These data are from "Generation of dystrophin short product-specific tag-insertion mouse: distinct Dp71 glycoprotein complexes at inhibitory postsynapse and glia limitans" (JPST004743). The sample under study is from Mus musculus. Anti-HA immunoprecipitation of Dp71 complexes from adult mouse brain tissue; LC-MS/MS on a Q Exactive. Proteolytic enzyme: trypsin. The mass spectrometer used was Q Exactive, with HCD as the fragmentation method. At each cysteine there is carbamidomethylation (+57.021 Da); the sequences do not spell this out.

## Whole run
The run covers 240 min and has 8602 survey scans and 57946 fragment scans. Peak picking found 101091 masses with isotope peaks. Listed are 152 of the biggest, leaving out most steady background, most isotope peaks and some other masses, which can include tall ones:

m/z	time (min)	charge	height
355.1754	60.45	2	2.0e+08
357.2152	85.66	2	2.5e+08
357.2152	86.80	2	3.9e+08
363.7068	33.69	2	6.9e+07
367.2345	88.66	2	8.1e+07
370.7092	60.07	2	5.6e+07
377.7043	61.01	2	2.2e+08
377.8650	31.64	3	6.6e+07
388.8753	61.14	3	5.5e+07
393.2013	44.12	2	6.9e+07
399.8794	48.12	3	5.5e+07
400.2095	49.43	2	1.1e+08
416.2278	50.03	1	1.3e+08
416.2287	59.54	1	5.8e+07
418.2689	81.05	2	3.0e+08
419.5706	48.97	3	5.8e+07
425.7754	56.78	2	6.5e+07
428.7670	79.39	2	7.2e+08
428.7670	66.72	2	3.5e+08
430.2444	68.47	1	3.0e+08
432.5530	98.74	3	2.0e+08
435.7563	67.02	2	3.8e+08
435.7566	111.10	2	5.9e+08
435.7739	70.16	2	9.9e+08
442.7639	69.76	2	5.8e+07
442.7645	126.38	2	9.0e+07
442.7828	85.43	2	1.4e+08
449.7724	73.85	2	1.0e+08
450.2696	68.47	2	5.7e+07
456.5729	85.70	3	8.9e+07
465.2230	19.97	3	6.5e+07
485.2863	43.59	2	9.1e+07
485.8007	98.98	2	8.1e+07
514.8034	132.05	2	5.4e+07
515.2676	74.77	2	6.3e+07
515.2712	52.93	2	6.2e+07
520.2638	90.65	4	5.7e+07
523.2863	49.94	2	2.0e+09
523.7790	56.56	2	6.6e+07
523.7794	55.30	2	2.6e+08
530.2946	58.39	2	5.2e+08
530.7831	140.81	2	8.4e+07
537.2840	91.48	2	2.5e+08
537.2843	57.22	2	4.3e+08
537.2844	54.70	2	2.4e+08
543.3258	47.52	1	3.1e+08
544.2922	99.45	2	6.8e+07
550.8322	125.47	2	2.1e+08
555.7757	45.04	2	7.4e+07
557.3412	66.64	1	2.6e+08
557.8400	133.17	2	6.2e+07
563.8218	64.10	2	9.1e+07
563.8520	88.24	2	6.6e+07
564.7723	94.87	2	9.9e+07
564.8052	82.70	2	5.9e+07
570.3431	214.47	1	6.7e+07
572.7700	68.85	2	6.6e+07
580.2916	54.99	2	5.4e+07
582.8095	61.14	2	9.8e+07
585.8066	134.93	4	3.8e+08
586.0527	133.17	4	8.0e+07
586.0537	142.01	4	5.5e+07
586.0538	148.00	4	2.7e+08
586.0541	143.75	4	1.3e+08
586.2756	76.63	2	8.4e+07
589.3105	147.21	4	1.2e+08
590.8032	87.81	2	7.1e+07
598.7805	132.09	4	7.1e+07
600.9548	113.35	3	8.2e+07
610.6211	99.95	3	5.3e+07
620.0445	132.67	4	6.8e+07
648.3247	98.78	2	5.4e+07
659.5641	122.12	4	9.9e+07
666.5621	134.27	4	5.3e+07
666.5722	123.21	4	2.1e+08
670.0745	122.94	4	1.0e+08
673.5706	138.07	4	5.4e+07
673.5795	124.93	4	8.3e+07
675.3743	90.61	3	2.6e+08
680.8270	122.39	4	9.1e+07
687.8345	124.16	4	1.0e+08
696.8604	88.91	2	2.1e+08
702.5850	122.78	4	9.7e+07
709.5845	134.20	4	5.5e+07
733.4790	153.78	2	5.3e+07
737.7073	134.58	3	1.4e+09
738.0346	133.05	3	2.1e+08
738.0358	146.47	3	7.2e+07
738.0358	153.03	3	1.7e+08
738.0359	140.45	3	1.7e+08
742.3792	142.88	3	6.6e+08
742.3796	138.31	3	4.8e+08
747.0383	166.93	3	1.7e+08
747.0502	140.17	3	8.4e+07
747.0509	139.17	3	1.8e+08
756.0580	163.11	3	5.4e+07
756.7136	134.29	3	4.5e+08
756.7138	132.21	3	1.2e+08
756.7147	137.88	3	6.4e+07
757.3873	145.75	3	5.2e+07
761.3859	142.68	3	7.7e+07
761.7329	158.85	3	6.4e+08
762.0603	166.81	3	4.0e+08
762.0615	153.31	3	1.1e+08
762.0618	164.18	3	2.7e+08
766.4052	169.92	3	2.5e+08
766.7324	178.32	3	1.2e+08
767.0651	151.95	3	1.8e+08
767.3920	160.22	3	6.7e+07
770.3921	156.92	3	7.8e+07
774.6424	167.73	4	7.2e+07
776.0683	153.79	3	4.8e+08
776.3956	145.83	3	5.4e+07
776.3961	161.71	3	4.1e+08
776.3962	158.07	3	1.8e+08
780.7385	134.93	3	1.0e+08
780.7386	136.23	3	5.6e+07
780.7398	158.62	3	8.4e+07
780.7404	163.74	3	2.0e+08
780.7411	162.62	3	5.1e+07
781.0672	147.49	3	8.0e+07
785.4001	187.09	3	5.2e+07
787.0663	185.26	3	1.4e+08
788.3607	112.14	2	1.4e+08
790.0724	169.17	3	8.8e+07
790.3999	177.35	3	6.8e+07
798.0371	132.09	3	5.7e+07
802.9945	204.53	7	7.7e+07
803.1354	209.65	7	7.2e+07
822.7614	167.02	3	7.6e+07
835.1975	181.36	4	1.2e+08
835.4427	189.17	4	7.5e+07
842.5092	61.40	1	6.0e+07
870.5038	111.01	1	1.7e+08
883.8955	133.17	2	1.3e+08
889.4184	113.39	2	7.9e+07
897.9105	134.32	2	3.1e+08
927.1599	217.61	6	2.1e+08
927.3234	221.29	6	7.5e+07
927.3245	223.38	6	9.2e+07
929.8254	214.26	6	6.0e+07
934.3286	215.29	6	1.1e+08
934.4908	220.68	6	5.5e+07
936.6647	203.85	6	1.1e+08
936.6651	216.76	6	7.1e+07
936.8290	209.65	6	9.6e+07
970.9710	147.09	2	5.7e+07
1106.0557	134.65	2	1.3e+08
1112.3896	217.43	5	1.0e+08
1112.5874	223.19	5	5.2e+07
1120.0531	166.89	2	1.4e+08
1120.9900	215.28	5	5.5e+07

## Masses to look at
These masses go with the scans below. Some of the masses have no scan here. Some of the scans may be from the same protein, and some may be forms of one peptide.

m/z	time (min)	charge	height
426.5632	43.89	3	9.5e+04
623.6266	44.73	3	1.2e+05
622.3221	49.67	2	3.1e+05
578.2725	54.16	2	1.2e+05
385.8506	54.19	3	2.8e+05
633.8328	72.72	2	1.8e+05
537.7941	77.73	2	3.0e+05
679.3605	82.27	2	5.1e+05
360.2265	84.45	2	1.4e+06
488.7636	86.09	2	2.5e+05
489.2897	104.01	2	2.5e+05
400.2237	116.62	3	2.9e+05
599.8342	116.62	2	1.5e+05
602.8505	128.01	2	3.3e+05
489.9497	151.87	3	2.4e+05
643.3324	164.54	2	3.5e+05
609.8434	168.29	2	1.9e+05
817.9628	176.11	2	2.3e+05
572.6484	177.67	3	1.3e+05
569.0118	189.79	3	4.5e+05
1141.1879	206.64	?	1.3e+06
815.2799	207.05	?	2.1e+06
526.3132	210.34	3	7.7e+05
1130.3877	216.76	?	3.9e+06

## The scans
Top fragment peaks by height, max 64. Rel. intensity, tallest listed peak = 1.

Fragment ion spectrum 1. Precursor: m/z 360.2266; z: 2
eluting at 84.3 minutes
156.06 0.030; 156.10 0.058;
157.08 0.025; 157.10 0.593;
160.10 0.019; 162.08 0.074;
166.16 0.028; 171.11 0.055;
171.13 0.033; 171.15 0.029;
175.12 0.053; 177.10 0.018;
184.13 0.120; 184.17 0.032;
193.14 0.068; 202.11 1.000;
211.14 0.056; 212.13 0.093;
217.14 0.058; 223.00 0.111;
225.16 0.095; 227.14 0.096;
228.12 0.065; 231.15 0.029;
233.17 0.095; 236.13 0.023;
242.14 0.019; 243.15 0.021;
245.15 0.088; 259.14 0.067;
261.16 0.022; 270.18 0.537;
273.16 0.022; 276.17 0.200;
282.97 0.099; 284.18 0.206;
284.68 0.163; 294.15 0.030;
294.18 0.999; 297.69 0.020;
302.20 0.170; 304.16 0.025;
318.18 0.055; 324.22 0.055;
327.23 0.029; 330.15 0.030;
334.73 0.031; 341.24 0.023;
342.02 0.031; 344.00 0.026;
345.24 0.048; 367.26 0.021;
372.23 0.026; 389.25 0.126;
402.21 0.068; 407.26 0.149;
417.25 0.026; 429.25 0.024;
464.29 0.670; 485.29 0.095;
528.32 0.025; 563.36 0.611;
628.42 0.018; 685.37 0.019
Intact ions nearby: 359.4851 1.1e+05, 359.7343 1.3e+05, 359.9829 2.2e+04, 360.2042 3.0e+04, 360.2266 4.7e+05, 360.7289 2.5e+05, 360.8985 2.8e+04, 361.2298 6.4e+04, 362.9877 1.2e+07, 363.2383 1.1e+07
Candidate: GVVGLFK
Confidence in the match: very likely
Protein: Myotubularin-related protein 5 (Sbf1, Q6ZPE2) (or a close relative)
Assigned peaks: 294.18 y2, 407.26 y3, 464.29 y4, 563.36 y5, 157.10 b2, 276.17 y2-H2O, 389.25 y3-H2O, 270.18 int VGL, 318.18 int GLF, 417.25 int VGLF

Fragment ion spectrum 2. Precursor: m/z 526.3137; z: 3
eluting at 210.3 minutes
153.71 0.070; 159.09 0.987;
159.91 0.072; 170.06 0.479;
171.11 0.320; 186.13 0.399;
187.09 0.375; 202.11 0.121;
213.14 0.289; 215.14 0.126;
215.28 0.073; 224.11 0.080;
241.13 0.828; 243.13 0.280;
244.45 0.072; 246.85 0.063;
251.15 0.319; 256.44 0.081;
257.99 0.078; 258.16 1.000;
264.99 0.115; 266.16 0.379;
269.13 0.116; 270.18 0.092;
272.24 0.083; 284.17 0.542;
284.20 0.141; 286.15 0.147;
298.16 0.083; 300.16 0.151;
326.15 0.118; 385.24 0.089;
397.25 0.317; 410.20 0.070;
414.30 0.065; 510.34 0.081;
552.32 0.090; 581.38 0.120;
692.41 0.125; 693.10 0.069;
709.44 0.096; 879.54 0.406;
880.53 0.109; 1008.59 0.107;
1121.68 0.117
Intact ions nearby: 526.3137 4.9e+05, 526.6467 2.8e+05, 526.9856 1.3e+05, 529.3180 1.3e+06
Candidate: WVGILEGLQAILHK
Confidence in the match: near certain
Protein: Serine/threonine-protein kinase MRCK beta (Cdc42bpb, Q7TT50)
Assigned peaks: 284.17 y2, 397.25 y3, 510.34 y4, 581.38 y5, 709.44 y6, 879.54 y8, 1008.59 y9, 1121.68 y10, 286.15 b2, 266.16 y2-H2O, 692.41 y6-NH3, 258.16 a2, 171.11 int GI, 215.14 int LE-CO, 243.13 int LE, 251.15 int LH, 270.18 int VGI, 284.20 int GIL, 300.16 int LEG, 159.09 immonium W

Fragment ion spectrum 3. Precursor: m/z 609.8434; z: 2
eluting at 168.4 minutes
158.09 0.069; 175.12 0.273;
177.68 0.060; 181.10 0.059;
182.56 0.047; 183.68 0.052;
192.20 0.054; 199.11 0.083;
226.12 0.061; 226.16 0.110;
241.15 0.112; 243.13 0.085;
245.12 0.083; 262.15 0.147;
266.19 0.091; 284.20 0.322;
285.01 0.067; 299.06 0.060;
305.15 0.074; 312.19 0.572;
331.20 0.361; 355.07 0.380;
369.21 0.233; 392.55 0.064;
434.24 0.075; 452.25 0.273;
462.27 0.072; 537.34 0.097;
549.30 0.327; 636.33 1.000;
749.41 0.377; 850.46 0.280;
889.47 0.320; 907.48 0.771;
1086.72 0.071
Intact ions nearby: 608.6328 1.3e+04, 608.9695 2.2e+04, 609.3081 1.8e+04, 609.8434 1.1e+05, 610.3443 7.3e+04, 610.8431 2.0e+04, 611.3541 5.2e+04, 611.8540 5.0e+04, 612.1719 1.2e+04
Candidate: [Formyl]-LGLGTLSSSLSR
Confidence in the match: very likely
Protein: Myotubularin-related protein 5 (Sbf1, Q6ZPE2)
Assigned peaks: 175.12 y1, 262.15 y2, 462.27 y4, 549.30 y5, 636.33 y6, 749.41 y7, 850.46 y8, 907.48 y9, 199.11 b2, 312.19 b3, 369.21 b4, 158.09 y1-NH3, 245.12 y2-NH3, 889.47 y9-H2O, 181.10 b2-H2O, 452.25 b5-H2O, 284.20 a3

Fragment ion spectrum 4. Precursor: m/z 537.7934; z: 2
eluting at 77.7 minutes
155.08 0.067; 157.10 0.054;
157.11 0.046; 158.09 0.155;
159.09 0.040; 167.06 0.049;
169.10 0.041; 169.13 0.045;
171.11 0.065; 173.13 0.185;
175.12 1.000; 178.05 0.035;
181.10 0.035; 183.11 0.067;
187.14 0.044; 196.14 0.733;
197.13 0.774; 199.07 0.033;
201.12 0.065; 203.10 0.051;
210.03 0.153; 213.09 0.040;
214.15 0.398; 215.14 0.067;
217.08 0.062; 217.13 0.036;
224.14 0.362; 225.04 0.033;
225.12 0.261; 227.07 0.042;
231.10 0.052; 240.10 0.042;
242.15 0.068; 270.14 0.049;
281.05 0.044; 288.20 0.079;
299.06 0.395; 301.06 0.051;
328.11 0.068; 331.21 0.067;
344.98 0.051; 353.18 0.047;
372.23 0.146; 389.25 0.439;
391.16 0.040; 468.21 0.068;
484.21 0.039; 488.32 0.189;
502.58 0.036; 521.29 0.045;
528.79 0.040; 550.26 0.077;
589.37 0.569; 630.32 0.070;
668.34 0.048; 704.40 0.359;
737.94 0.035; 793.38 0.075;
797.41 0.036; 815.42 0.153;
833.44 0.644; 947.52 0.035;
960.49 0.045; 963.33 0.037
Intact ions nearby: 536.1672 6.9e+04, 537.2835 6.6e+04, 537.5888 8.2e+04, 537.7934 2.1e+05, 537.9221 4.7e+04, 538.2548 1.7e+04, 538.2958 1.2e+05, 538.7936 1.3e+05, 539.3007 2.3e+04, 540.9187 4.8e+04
Candidate: QLEDTVTLR
Confidence in the match: near certain
Protein: Serine/threonine-protein kinase MRCK beta (Cdc42bpb, Q7TT50)
Assigned peaks: 175.12 y1, 288.20 y2, 389.25 y3, 488.32 y4, 589.37 y5, 704.40 y6, 833.44 y7, 242.15 b2, 157.11 y1-H2O, 158.09 y1-NH3, 372.23 y3-NH3, 815.42 y7-H2O, 224.14 b2-H2O, 225.12 b2-NH3, 353.18 b3-H2O, 468.21 b4-H2O, 214.15 a2, 528.79 precursor-H2O^2+, 173.13 int TV-CO, 183.11 int TV-H2O, 187.14 int TL-CO, 197.13 int TL-H2O, 199.07 int DT-H2O, 201.12 int TV, 215.14 int TL, 217.08 int DT

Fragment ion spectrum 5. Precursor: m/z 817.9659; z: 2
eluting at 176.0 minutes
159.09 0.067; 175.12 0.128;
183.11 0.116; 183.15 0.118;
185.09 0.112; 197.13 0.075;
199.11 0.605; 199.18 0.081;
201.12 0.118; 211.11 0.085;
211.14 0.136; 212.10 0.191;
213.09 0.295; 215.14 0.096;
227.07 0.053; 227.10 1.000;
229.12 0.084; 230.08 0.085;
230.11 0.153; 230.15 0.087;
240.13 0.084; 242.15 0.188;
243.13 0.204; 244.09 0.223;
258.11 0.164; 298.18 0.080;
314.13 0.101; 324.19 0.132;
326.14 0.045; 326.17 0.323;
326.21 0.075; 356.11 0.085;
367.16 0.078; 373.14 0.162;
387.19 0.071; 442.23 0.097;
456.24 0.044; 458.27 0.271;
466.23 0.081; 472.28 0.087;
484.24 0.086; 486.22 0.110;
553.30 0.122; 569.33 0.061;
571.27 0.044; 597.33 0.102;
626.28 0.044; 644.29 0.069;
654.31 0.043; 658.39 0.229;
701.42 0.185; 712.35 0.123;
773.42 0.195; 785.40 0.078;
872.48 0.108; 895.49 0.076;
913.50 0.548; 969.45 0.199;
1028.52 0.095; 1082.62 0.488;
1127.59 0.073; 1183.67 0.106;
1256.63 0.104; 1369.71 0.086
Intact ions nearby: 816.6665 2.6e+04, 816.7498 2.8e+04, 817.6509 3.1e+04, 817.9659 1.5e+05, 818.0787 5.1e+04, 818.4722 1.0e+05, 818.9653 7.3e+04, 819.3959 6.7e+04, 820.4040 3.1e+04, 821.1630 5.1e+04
Candidate: [Gln->pyro-Glu]-QVIQTPLVDSLPVSR
Confidence in the match: near certain
Protein: Myotubularin-related protein 5 (Sbf1, Q6ZPE2)
Assigned peaks: 175.12 y1, 458.27 y4, 658.39 y6, 773.42 y7, 872.48 y8, 1082.62 y10, 1183.67 y11, 211.11 b2, 324.19 b3, 553.30 b5, 183.11 a2, 298.18 int SLP

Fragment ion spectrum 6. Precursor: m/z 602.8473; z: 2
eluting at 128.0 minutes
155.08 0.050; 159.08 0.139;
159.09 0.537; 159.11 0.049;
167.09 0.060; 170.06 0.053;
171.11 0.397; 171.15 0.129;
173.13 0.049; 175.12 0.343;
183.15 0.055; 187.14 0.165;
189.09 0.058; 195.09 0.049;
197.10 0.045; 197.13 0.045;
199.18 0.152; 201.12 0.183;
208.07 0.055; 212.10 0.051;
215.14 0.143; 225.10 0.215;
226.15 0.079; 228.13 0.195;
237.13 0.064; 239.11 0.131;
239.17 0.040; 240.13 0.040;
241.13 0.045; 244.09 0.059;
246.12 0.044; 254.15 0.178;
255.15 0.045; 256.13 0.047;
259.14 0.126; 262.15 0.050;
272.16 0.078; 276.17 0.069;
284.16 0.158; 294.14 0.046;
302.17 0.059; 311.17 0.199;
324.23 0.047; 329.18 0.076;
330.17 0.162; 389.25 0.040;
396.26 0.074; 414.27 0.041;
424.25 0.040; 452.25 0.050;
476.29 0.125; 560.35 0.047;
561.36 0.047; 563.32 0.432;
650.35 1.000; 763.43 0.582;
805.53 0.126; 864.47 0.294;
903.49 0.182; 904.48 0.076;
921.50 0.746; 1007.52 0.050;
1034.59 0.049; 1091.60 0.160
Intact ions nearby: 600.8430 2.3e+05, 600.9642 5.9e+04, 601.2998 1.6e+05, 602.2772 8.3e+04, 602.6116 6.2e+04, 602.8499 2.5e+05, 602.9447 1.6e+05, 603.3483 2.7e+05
Candidate: LGLGTLSSSLSR[Methyl]
Confidence in the match: toss-up
Protein: Myotubularin-related protein 5 (Sbf1, Q6ZPE2), if the peptide is right
Assigned peaks: 276.17 y2, 389.25 y3, 476.29 y4, 563.32 y5, 650.35 y6, 763.43 y7, 864.47 y8, 921.50 y9, 1034.59 y10, 1091.60 y11, 171.11 b2, 259.14 y2-NH3, 903.49 y9-H2O, 904.48 y9-NH3, 452.25 y9-H2O^2+, 424.25 b5-H2O, 159.08 int GT, 173.13 int LS-CO, 187.14 int TL-CO, 197.13 int TL-H2O, 201.12 int LS, 215.14 int TL, 228.13 int GLG, 254.15 int LGT-H2O, 272.16 int LGT, 284.16 int TLS-H2O, 302.17 int TLS, 329.18 int GLGT

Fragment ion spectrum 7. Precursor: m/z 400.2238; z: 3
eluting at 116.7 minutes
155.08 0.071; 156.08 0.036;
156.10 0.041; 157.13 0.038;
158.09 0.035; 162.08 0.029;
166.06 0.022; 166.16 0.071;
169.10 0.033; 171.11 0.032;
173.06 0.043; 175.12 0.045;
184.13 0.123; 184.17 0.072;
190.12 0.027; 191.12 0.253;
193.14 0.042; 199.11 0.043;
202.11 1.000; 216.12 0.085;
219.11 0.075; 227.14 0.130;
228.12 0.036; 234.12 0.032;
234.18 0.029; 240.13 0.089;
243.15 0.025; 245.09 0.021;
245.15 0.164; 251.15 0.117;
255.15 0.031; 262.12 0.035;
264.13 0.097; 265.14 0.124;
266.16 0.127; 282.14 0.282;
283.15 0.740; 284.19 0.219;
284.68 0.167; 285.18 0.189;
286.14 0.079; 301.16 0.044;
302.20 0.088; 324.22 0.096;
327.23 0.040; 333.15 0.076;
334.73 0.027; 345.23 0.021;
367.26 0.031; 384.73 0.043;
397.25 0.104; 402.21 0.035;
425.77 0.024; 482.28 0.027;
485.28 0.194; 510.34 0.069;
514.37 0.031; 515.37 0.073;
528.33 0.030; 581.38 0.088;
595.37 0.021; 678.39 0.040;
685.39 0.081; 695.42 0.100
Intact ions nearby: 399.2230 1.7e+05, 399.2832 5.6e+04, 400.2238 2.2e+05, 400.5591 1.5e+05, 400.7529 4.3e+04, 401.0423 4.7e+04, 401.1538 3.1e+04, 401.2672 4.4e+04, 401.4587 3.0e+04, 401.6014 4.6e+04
Candidate: DGLAFNALIHK
Confidence in the match: very likely
Protein: Spectrin beta chain, erythrocytic (Sptb, P15508)
Assigned peaks: 397.25 y3, 510.34 y4, 581.38 y5, 695.42 y6, 173.06 b2, 286.14 b3, 266.16 y2-H2O, 678.39 y6-NH3

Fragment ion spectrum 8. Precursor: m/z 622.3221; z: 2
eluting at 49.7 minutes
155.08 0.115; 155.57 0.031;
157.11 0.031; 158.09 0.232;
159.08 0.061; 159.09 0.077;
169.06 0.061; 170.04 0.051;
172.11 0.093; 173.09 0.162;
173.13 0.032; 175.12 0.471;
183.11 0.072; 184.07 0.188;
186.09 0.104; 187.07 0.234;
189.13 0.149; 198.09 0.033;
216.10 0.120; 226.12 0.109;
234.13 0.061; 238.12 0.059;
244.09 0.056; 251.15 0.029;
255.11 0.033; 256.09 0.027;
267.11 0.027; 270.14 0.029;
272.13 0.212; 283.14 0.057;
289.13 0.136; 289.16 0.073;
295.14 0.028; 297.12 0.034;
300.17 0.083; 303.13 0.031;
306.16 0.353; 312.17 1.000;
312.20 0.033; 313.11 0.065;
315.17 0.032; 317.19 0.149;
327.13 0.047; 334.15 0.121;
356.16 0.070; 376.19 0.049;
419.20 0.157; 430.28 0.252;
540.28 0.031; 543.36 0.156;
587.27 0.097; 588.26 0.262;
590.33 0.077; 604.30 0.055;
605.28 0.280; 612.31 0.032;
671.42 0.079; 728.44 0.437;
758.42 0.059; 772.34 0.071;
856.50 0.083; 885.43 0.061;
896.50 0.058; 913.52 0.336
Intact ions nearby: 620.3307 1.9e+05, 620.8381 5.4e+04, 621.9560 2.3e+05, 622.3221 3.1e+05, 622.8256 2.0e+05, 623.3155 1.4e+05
Candidate: GSGEGQGQILQR[Methyl]
Confidence in the match: very likely
Protein: Myotubularin-related protein 5 (Sbf1, Q6ZPE2)
Assigned peaks: 189.13 y1, 317.19 y2, 430.28 y3, 543.36 y4, 671.42 y5, 728.44 y6, 856.50 y7, 913.52 y8, 172.11 y1-NH3, 300.17 y2-NH3, 896.50 y8-NH3, 184.07 b3-H2O, 313.11 b4-H2O, 244.09 int GEG

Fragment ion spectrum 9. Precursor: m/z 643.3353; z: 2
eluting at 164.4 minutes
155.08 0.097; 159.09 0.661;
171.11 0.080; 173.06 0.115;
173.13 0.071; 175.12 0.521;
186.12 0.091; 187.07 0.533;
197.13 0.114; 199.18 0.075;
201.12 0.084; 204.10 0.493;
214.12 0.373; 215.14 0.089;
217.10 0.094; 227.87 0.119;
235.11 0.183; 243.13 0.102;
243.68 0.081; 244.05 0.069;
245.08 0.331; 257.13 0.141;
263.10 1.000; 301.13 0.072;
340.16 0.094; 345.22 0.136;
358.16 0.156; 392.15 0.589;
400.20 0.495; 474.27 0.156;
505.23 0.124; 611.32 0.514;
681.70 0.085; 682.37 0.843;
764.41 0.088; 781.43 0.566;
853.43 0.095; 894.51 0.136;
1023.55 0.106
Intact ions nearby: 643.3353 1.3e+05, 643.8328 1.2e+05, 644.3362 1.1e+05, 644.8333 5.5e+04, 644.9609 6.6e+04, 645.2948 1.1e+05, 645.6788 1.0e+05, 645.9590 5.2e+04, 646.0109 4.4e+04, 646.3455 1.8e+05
Candidate: FDELVAHEVAR
Confidence in the match: near certain
Protein: Myotubularin-related protein 5 (Sbf1, Q6ZPE2)
Assigned peaks: 175.12 y1, 345.22 y3, 474.27 y4, 611.32 y5, 682.37 y6, 781.43 y7, 894.51 y8, 1023.55 y9, 263.10 b2, 392.15 b3, 505.23 b4, 764.41 y7-NH3, 235.11 a2, 171.11 int VA, 215.14 int EL-CO, 243.13 int EL, 245.08 int DE, 358.16 int DEL

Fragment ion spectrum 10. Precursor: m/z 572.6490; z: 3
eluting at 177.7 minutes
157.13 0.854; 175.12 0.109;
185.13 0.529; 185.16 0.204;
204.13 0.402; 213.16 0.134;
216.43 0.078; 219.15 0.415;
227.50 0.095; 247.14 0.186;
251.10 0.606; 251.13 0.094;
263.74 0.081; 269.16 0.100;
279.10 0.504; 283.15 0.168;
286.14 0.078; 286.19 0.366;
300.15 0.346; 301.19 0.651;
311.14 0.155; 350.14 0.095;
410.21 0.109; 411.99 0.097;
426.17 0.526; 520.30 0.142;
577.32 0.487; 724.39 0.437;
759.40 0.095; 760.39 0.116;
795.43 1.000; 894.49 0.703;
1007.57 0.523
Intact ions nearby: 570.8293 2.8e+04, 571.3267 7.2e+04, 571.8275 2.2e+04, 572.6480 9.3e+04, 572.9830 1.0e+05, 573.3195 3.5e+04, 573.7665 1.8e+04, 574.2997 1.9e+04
Candidate: LADYFVLVAFGPHPR[Methyl]
Confidence in the match: very likely
Protein: Myotubularin-related protein 5 (Sbf1, Q6ZPE2)
Assigned peaks: 286.19 y2, 520.30 y4, 577.32 y5, 724.39 y6, 795.43 y7, 894.49 y8, 1007.57 y9, 185.13 b2, 300.15 b3, 269.16 y2-NH3, 157.13 a2, 185.16 int VL-CO, 213.16 int VL, 219.15 int FV-CO, 247.14 int FV, 251.10 int DY-CO, 279.10 int DY, 283.15 int YF-CO, 311.14 int YF, 350.14 int ADY, 410.21 int YFV, 426.17 int DYF

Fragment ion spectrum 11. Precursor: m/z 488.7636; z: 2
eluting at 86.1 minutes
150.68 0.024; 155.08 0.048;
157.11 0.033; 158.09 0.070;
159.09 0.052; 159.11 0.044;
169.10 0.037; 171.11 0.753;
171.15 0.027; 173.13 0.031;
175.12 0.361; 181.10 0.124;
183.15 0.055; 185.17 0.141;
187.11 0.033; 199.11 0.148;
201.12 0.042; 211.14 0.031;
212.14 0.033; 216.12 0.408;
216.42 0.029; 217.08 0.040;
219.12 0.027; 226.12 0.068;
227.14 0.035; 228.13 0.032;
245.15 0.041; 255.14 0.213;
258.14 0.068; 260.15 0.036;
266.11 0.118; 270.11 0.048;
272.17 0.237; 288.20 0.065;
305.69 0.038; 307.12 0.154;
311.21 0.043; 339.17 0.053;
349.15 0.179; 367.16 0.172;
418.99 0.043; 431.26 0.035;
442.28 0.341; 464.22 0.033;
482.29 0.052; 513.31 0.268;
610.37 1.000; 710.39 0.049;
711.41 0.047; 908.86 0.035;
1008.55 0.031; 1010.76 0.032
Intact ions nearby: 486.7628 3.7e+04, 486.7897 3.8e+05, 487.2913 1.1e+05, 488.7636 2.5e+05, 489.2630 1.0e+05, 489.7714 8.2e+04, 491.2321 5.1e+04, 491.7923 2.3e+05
Candidate: [Gln->pyro-Glu]-QGPTPAGLPR
Confidence in the match: near certain
Protein: Serine/threonine-protein kinase MRCK beta (Cdc42bpb, Q7TT50)
Assigned peaks: 175.12 y1, 272.17 y2, 442.28 y4, 513.31 y5, 610.37 y6, 305.69 y6^2+, 711.41 y7, 266.11 b3, 367.16 b4, 464.22 b5, 157.11 y1-H2O, 158.09 y1-NH3, 255.14 y2-NH3, 349.15 b4-H2O, 339.17 a4, 155.08 int GP, 169.10 int PA, 171.11 int GL, 181.10 int PT-H2O, 183.15 int LP-CO, 199.11 int PT, 211.14 int LP, 226.12 int PAG

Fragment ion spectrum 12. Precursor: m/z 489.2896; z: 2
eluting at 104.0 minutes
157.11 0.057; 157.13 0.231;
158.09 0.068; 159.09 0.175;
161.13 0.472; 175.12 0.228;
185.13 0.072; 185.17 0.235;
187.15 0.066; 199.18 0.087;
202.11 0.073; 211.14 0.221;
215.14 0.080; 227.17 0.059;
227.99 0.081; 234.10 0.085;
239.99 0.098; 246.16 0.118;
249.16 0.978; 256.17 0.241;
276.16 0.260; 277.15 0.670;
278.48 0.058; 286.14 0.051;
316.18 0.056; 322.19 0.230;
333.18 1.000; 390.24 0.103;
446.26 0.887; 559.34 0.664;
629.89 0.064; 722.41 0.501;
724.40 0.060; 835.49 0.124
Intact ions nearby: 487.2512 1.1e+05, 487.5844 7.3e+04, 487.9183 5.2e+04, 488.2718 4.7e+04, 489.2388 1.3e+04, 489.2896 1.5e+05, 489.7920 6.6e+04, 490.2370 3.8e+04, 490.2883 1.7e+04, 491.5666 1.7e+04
Candidate: no confident match

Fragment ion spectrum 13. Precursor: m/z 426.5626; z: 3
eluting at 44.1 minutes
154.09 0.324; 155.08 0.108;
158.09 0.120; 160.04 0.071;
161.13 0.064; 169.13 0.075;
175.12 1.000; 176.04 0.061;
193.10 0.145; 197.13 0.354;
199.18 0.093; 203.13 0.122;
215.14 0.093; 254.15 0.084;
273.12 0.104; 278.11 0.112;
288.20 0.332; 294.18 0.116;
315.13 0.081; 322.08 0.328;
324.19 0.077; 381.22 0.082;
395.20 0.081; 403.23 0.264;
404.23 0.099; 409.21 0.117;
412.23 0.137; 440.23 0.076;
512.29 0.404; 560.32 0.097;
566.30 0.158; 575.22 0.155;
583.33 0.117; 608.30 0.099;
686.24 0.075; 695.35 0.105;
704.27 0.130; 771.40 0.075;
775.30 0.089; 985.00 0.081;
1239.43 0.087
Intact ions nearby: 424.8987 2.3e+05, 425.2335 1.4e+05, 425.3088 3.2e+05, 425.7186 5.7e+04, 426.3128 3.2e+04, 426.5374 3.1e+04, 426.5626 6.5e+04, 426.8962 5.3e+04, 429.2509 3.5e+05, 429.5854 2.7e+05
Candidate: [Formyl]-VQRPGEASHLR
Confidence in the match: very likely
Protein: Myotubularin-related protein 5 (Sbf1, Q6ZPE2)
Assigned peaks: 175.12 y1, 288.20 y2, 512.29 y4, 583.33 y5, 412.23 b3, 566.30 b5, 695.35 b6, 158.09 y1-NH3, 395.20 b3-NH3, 440.23 int RPGE

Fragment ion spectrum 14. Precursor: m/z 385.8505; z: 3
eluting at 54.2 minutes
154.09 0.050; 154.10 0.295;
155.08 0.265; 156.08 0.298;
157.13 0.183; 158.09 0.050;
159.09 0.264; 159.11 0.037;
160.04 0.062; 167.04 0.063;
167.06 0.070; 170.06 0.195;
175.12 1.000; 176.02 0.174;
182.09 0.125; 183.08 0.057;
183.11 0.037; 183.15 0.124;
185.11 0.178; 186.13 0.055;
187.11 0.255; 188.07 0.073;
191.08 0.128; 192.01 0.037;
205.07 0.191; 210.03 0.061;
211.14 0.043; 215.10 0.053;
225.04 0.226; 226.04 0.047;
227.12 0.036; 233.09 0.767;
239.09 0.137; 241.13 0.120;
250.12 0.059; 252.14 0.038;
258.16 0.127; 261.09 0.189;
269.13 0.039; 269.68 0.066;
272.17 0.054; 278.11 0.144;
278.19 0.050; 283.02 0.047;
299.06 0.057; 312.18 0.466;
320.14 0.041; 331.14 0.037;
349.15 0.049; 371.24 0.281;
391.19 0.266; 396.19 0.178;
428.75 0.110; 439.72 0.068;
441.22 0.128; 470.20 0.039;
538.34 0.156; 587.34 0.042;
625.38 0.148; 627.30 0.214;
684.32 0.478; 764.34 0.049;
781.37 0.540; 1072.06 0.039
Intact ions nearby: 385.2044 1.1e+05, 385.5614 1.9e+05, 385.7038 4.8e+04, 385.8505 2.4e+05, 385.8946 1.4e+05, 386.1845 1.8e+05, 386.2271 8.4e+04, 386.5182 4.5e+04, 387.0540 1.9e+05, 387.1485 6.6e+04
Candidate: YNPPGWEHR
Confidence in the match: near certain
Protein: Myotubularin-related protein 5 (Sbf1, Q6ZPE2)
Assigned peaks: 175.12 y1, 312.18 y2, 441.22 y3, 627.30 y4, 684.32 y5, 781.37 y6, 391.19 y6^2+, 439.72 y7^2+, 278.11 b2, 158.09 y1-NH3, 764.34 y6-NH3, 261.09 b2-NH3, 250.12 a2, 470.20 int PGWE, 159.09 immonium W

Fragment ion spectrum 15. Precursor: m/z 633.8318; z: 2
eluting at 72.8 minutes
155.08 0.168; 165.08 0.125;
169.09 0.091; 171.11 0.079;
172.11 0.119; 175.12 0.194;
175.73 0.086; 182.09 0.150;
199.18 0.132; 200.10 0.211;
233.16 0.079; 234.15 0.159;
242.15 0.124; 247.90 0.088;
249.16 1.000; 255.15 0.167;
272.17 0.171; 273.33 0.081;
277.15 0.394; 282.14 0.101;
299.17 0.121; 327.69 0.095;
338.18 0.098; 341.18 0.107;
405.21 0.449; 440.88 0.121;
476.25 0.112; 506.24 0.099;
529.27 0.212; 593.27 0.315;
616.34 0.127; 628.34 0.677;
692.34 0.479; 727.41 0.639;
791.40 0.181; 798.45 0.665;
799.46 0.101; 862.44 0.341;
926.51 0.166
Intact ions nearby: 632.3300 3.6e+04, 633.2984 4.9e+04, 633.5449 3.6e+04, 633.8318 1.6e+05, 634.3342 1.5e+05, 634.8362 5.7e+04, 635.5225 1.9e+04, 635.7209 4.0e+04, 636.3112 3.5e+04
Candidate: YLQAVVSSM[Oxidation]PR
Confidence in the match: near certain
Protein: Myotubularin-related protein 5 (Sbf1, Q6ZPE2)
Assigned peaks: 175.12 y1, 272.17 y2, 506.24 y4, 593.27 y5, 692.34 y6, 791.40 y7, 862.44 y8, 277.15 b2, 405.21 b3, 476.25 b4, 255.15 y2-NH3, 529.27 y5-CH4SO, 628.34 y6-CH4SO, 727.41 y7-CH4SO, 798.45 y8-CH4SO, 249.16 a2, 171.11 int AV, 172.11 int QA-CO, 200.10 int QA, 242.15 int LQ, 299.17 int QAV

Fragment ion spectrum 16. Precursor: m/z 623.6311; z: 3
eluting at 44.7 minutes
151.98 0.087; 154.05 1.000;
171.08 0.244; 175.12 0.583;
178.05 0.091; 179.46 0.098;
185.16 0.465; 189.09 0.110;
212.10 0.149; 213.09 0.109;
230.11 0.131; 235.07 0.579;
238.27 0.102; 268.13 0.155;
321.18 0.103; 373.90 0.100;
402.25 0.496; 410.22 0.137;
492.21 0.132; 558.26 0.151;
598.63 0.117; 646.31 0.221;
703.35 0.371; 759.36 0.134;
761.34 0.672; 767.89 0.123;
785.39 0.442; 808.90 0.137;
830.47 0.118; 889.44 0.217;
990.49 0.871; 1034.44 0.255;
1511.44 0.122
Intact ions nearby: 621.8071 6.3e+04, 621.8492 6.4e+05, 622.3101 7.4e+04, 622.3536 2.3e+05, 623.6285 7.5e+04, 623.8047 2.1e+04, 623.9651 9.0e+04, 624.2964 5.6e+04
Candidate: SM[Oxidation]TQSNTLTKDEDVQR
Confidence in the match: near certain
Protein: Serine/threonine-protein kinase MRCK beta (Cdc42bpb, Q7TT50)
Assigned peaks: 175.12 y1, 402.25 y3, 646.31 y5, 761.34 y6, 889.44 y7, 990.49 y8, 703.35 y12^2+, 235.07 b2, 808.90 y14-H2O^2+, 171.08 b2-CH4SO, 212.10 int TQ-H2O, 230.11 int TQ

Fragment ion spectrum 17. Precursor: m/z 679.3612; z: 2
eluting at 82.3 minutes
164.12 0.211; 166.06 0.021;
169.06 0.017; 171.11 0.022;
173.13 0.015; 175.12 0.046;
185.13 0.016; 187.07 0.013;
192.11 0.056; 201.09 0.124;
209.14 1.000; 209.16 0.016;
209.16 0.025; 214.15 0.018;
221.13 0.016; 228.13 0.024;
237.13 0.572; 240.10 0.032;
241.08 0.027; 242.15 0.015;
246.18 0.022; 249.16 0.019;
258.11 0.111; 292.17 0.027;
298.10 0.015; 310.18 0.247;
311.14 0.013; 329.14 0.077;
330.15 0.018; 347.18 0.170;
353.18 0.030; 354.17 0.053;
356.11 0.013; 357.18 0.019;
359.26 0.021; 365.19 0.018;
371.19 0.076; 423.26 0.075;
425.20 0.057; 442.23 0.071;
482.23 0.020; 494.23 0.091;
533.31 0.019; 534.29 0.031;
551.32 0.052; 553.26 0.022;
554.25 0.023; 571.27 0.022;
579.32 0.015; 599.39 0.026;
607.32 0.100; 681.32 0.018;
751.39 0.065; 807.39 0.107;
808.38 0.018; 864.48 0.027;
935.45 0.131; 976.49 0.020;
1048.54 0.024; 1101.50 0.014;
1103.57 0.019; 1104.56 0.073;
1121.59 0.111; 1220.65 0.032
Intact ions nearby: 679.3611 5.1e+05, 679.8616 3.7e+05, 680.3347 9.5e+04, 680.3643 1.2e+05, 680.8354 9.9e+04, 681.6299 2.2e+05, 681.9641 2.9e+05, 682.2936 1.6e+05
Candidate: HVQELAEQLYK
Confidence in the match: near certain
Protein: Myotubularin-related protein 5 (Sbf1, Q6ZPE2)
Assigned peaks: 310.18 y2, 423.26 y3, 551.32 y4, 751.39 y6, 864.48 y7, 1121.59 y9, 1220.65 y10, 237.13 b2, 365.19 b3, 494.23 b4, 607.32 b5, 807.39 b7, 935.45 b8, 1048.54 b9, 292.17 y2-H2O, 533.31 y4-H2O, 534.29 y4-NH3, 976.49 y8-NH3, 1103.57 y9-H2O, 1104.56 y9-NH3, 347.18 b3-H2O, 209.14 a2, 185.13 int LA, 201.09 int AE, 214.15 int QL-CO, 228.13 int VQ, 240.10 int QE-H2O, 242.15 int QL, 258.11 int QE, 329.14 int AEQ, 353.18 int QEL-H2O, 357.18 int VQE, 371.19 int QEL, 442.23 int QELA

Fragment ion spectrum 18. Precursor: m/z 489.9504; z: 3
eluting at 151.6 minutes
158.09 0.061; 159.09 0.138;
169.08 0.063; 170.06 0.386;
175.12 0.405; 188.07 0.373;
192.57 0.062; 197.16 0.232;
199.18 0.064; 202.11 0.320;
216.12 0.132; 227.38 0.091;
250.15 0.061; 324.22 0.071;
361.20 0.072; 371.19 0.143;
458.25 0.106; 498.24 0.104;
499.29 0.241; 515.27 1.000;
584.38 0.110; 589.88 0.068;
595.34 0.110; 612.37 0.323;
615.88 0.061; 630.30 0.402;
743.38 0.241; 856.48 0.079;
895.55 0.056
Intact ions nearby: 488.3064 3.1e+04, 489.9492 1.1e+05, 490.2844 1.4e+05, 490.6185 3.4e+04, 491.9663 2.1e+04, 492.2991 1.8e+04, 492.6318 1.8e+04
Candidate: KLEQLLLDGPWR
Confidence in the match: near certain
Protein: Serine/threonine-protein kinase MRCK beta (Cdc42bpb, Q7TT50)
Assigned peaks: 175.12 y1, 361.20 y2, 458.25 y3, 515.27 y4, 630.30 y5, 743.38 y6, 499.29 b4, 612.37 b5, 158.09 y1-NH3, 498.24 y4-NH3, 595.34 b5-NH3, 584.38 a5, 371.19 int LEQ, 159.09 immonium W

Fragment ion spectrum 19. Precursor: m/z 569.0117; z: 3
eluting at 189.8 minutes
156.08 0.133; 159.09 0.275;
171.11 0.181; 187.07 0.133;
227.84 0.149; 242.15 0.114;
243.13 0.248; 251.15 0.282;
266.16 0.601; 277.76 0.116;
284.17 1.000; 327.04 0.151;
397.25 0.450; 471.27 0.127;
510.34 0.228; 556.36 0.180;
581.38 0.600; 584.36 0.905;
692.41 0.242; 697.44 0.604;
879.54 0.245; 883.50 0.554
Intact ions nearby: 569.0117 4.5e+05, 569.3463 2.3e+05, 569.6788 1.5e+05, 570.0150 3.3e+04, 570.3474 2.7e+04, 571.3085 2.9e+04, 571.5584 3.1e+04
Against scan 2, this peptide measures about 128.09 Da heavier. The peaks in common include that scan's y2, y3, y4, y5 and y8.
Candidate: KWVGILEGLQAILHK
Confidence in the match: near certain
Protein: Serine/threonine-protein kinase MRCK beta (Cdc42bpb, Q7TT50)
Assigned peaks: 284.17 y2, 397.25 y3, 510.34 y4, 581.38 y5, 879.54 y8, 471.27 b4, 584.36 b5, 697.44 b6, 883.50 b8, 266.16 y2-H2O, 692.41 y6-NH3, 556.36 a5, 171.11 int GI, 187.07 int EG, 242.15 int LQ, 243.13 int LE, 251.15 int LH, 159.09 immonium W

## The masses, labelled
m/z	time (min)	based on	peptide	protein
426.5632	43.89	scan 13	[Formyl]-VQRPGEASHLR	Sbf1
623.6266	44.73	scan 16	SM[Oxidation]TQSNTLTKDEDVQR	Cdc42bpb
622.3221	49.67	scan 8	GSGEGQGQILQR[Methyl]	Sbf1
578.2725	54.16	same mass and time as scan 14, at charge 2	YNPPGWEHR	Sbf1
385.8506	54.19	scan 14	YNPPGWEHR	Sbf1
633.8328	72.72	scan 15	YLQAVVSSM[Oxidation]PR	Sbf1
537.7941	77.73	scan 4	QLEDTVTLR	Cdc42bpb
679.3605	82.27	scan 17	HVQELAEQLYK	Sbf1
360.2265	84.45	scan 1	GVVGLFK	Sbf1 (or a close relative)
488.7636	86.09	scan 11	[Gln->pyro-Glu]-QGPTPAGLPR	Cdc42bpb
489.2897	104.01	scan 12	not assigned	-
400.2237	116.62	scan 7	DGLAFNALIHK	Sptb
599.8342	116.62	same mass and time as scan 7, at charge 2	DGLAFNALIHK	Sptb
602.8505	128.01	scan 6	LGLGTLSSSLSR[Methyl] (only a guess)	Sbf1, if the peptide is right
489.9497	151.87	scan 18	KLEQLLLDGPWR	Cdc42bpb
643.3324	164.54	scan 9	FDELVAHEVAR	Sbf1
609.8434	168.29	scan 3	[Formyl]-LGLGTLSSSLSR	Sbf1
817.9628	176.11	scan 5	[Gln->pyro-Glu]-QVIQTPLVDSLPVSR	Sbf1
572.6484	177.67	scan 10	LADYFVLVAFGPHPR[Methyl]	Sbf1
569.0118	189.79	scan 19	KWVGILEGLQAILHK	Cdc42bpb
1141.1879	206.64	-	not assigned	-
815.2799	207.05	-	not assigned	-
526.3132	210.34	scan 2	WVGILEGLQAILHK	Cdc42bpb
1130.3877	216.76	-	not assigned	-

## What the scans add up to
- Scans 1, 3, 5, 8, 9, 10, 13, 14, 15 and 17: 10 peptides of Myotubularin-related protein 5 (Sbf1, Q6ZPE2). These scans cover residues 4-30, 194-208, 442-452, 466-476, 489-499, 1073-1081, 1133-1144, 1216-1222 and 1244-1254 of its 1867 residues. 1 of the peptides could also come from a close relative. Scan 6 may belong here too.
- Scans 2, 4, 11, 16, 18 and 19: 6 peptides of Serine/threonine-protein kinase MRCK beta (Cdc42bpb, Q7TT50). These scans cover residues 9-20, 417-432, 510-518, 1205-1219 and 1622-1631 of its 1713 residues.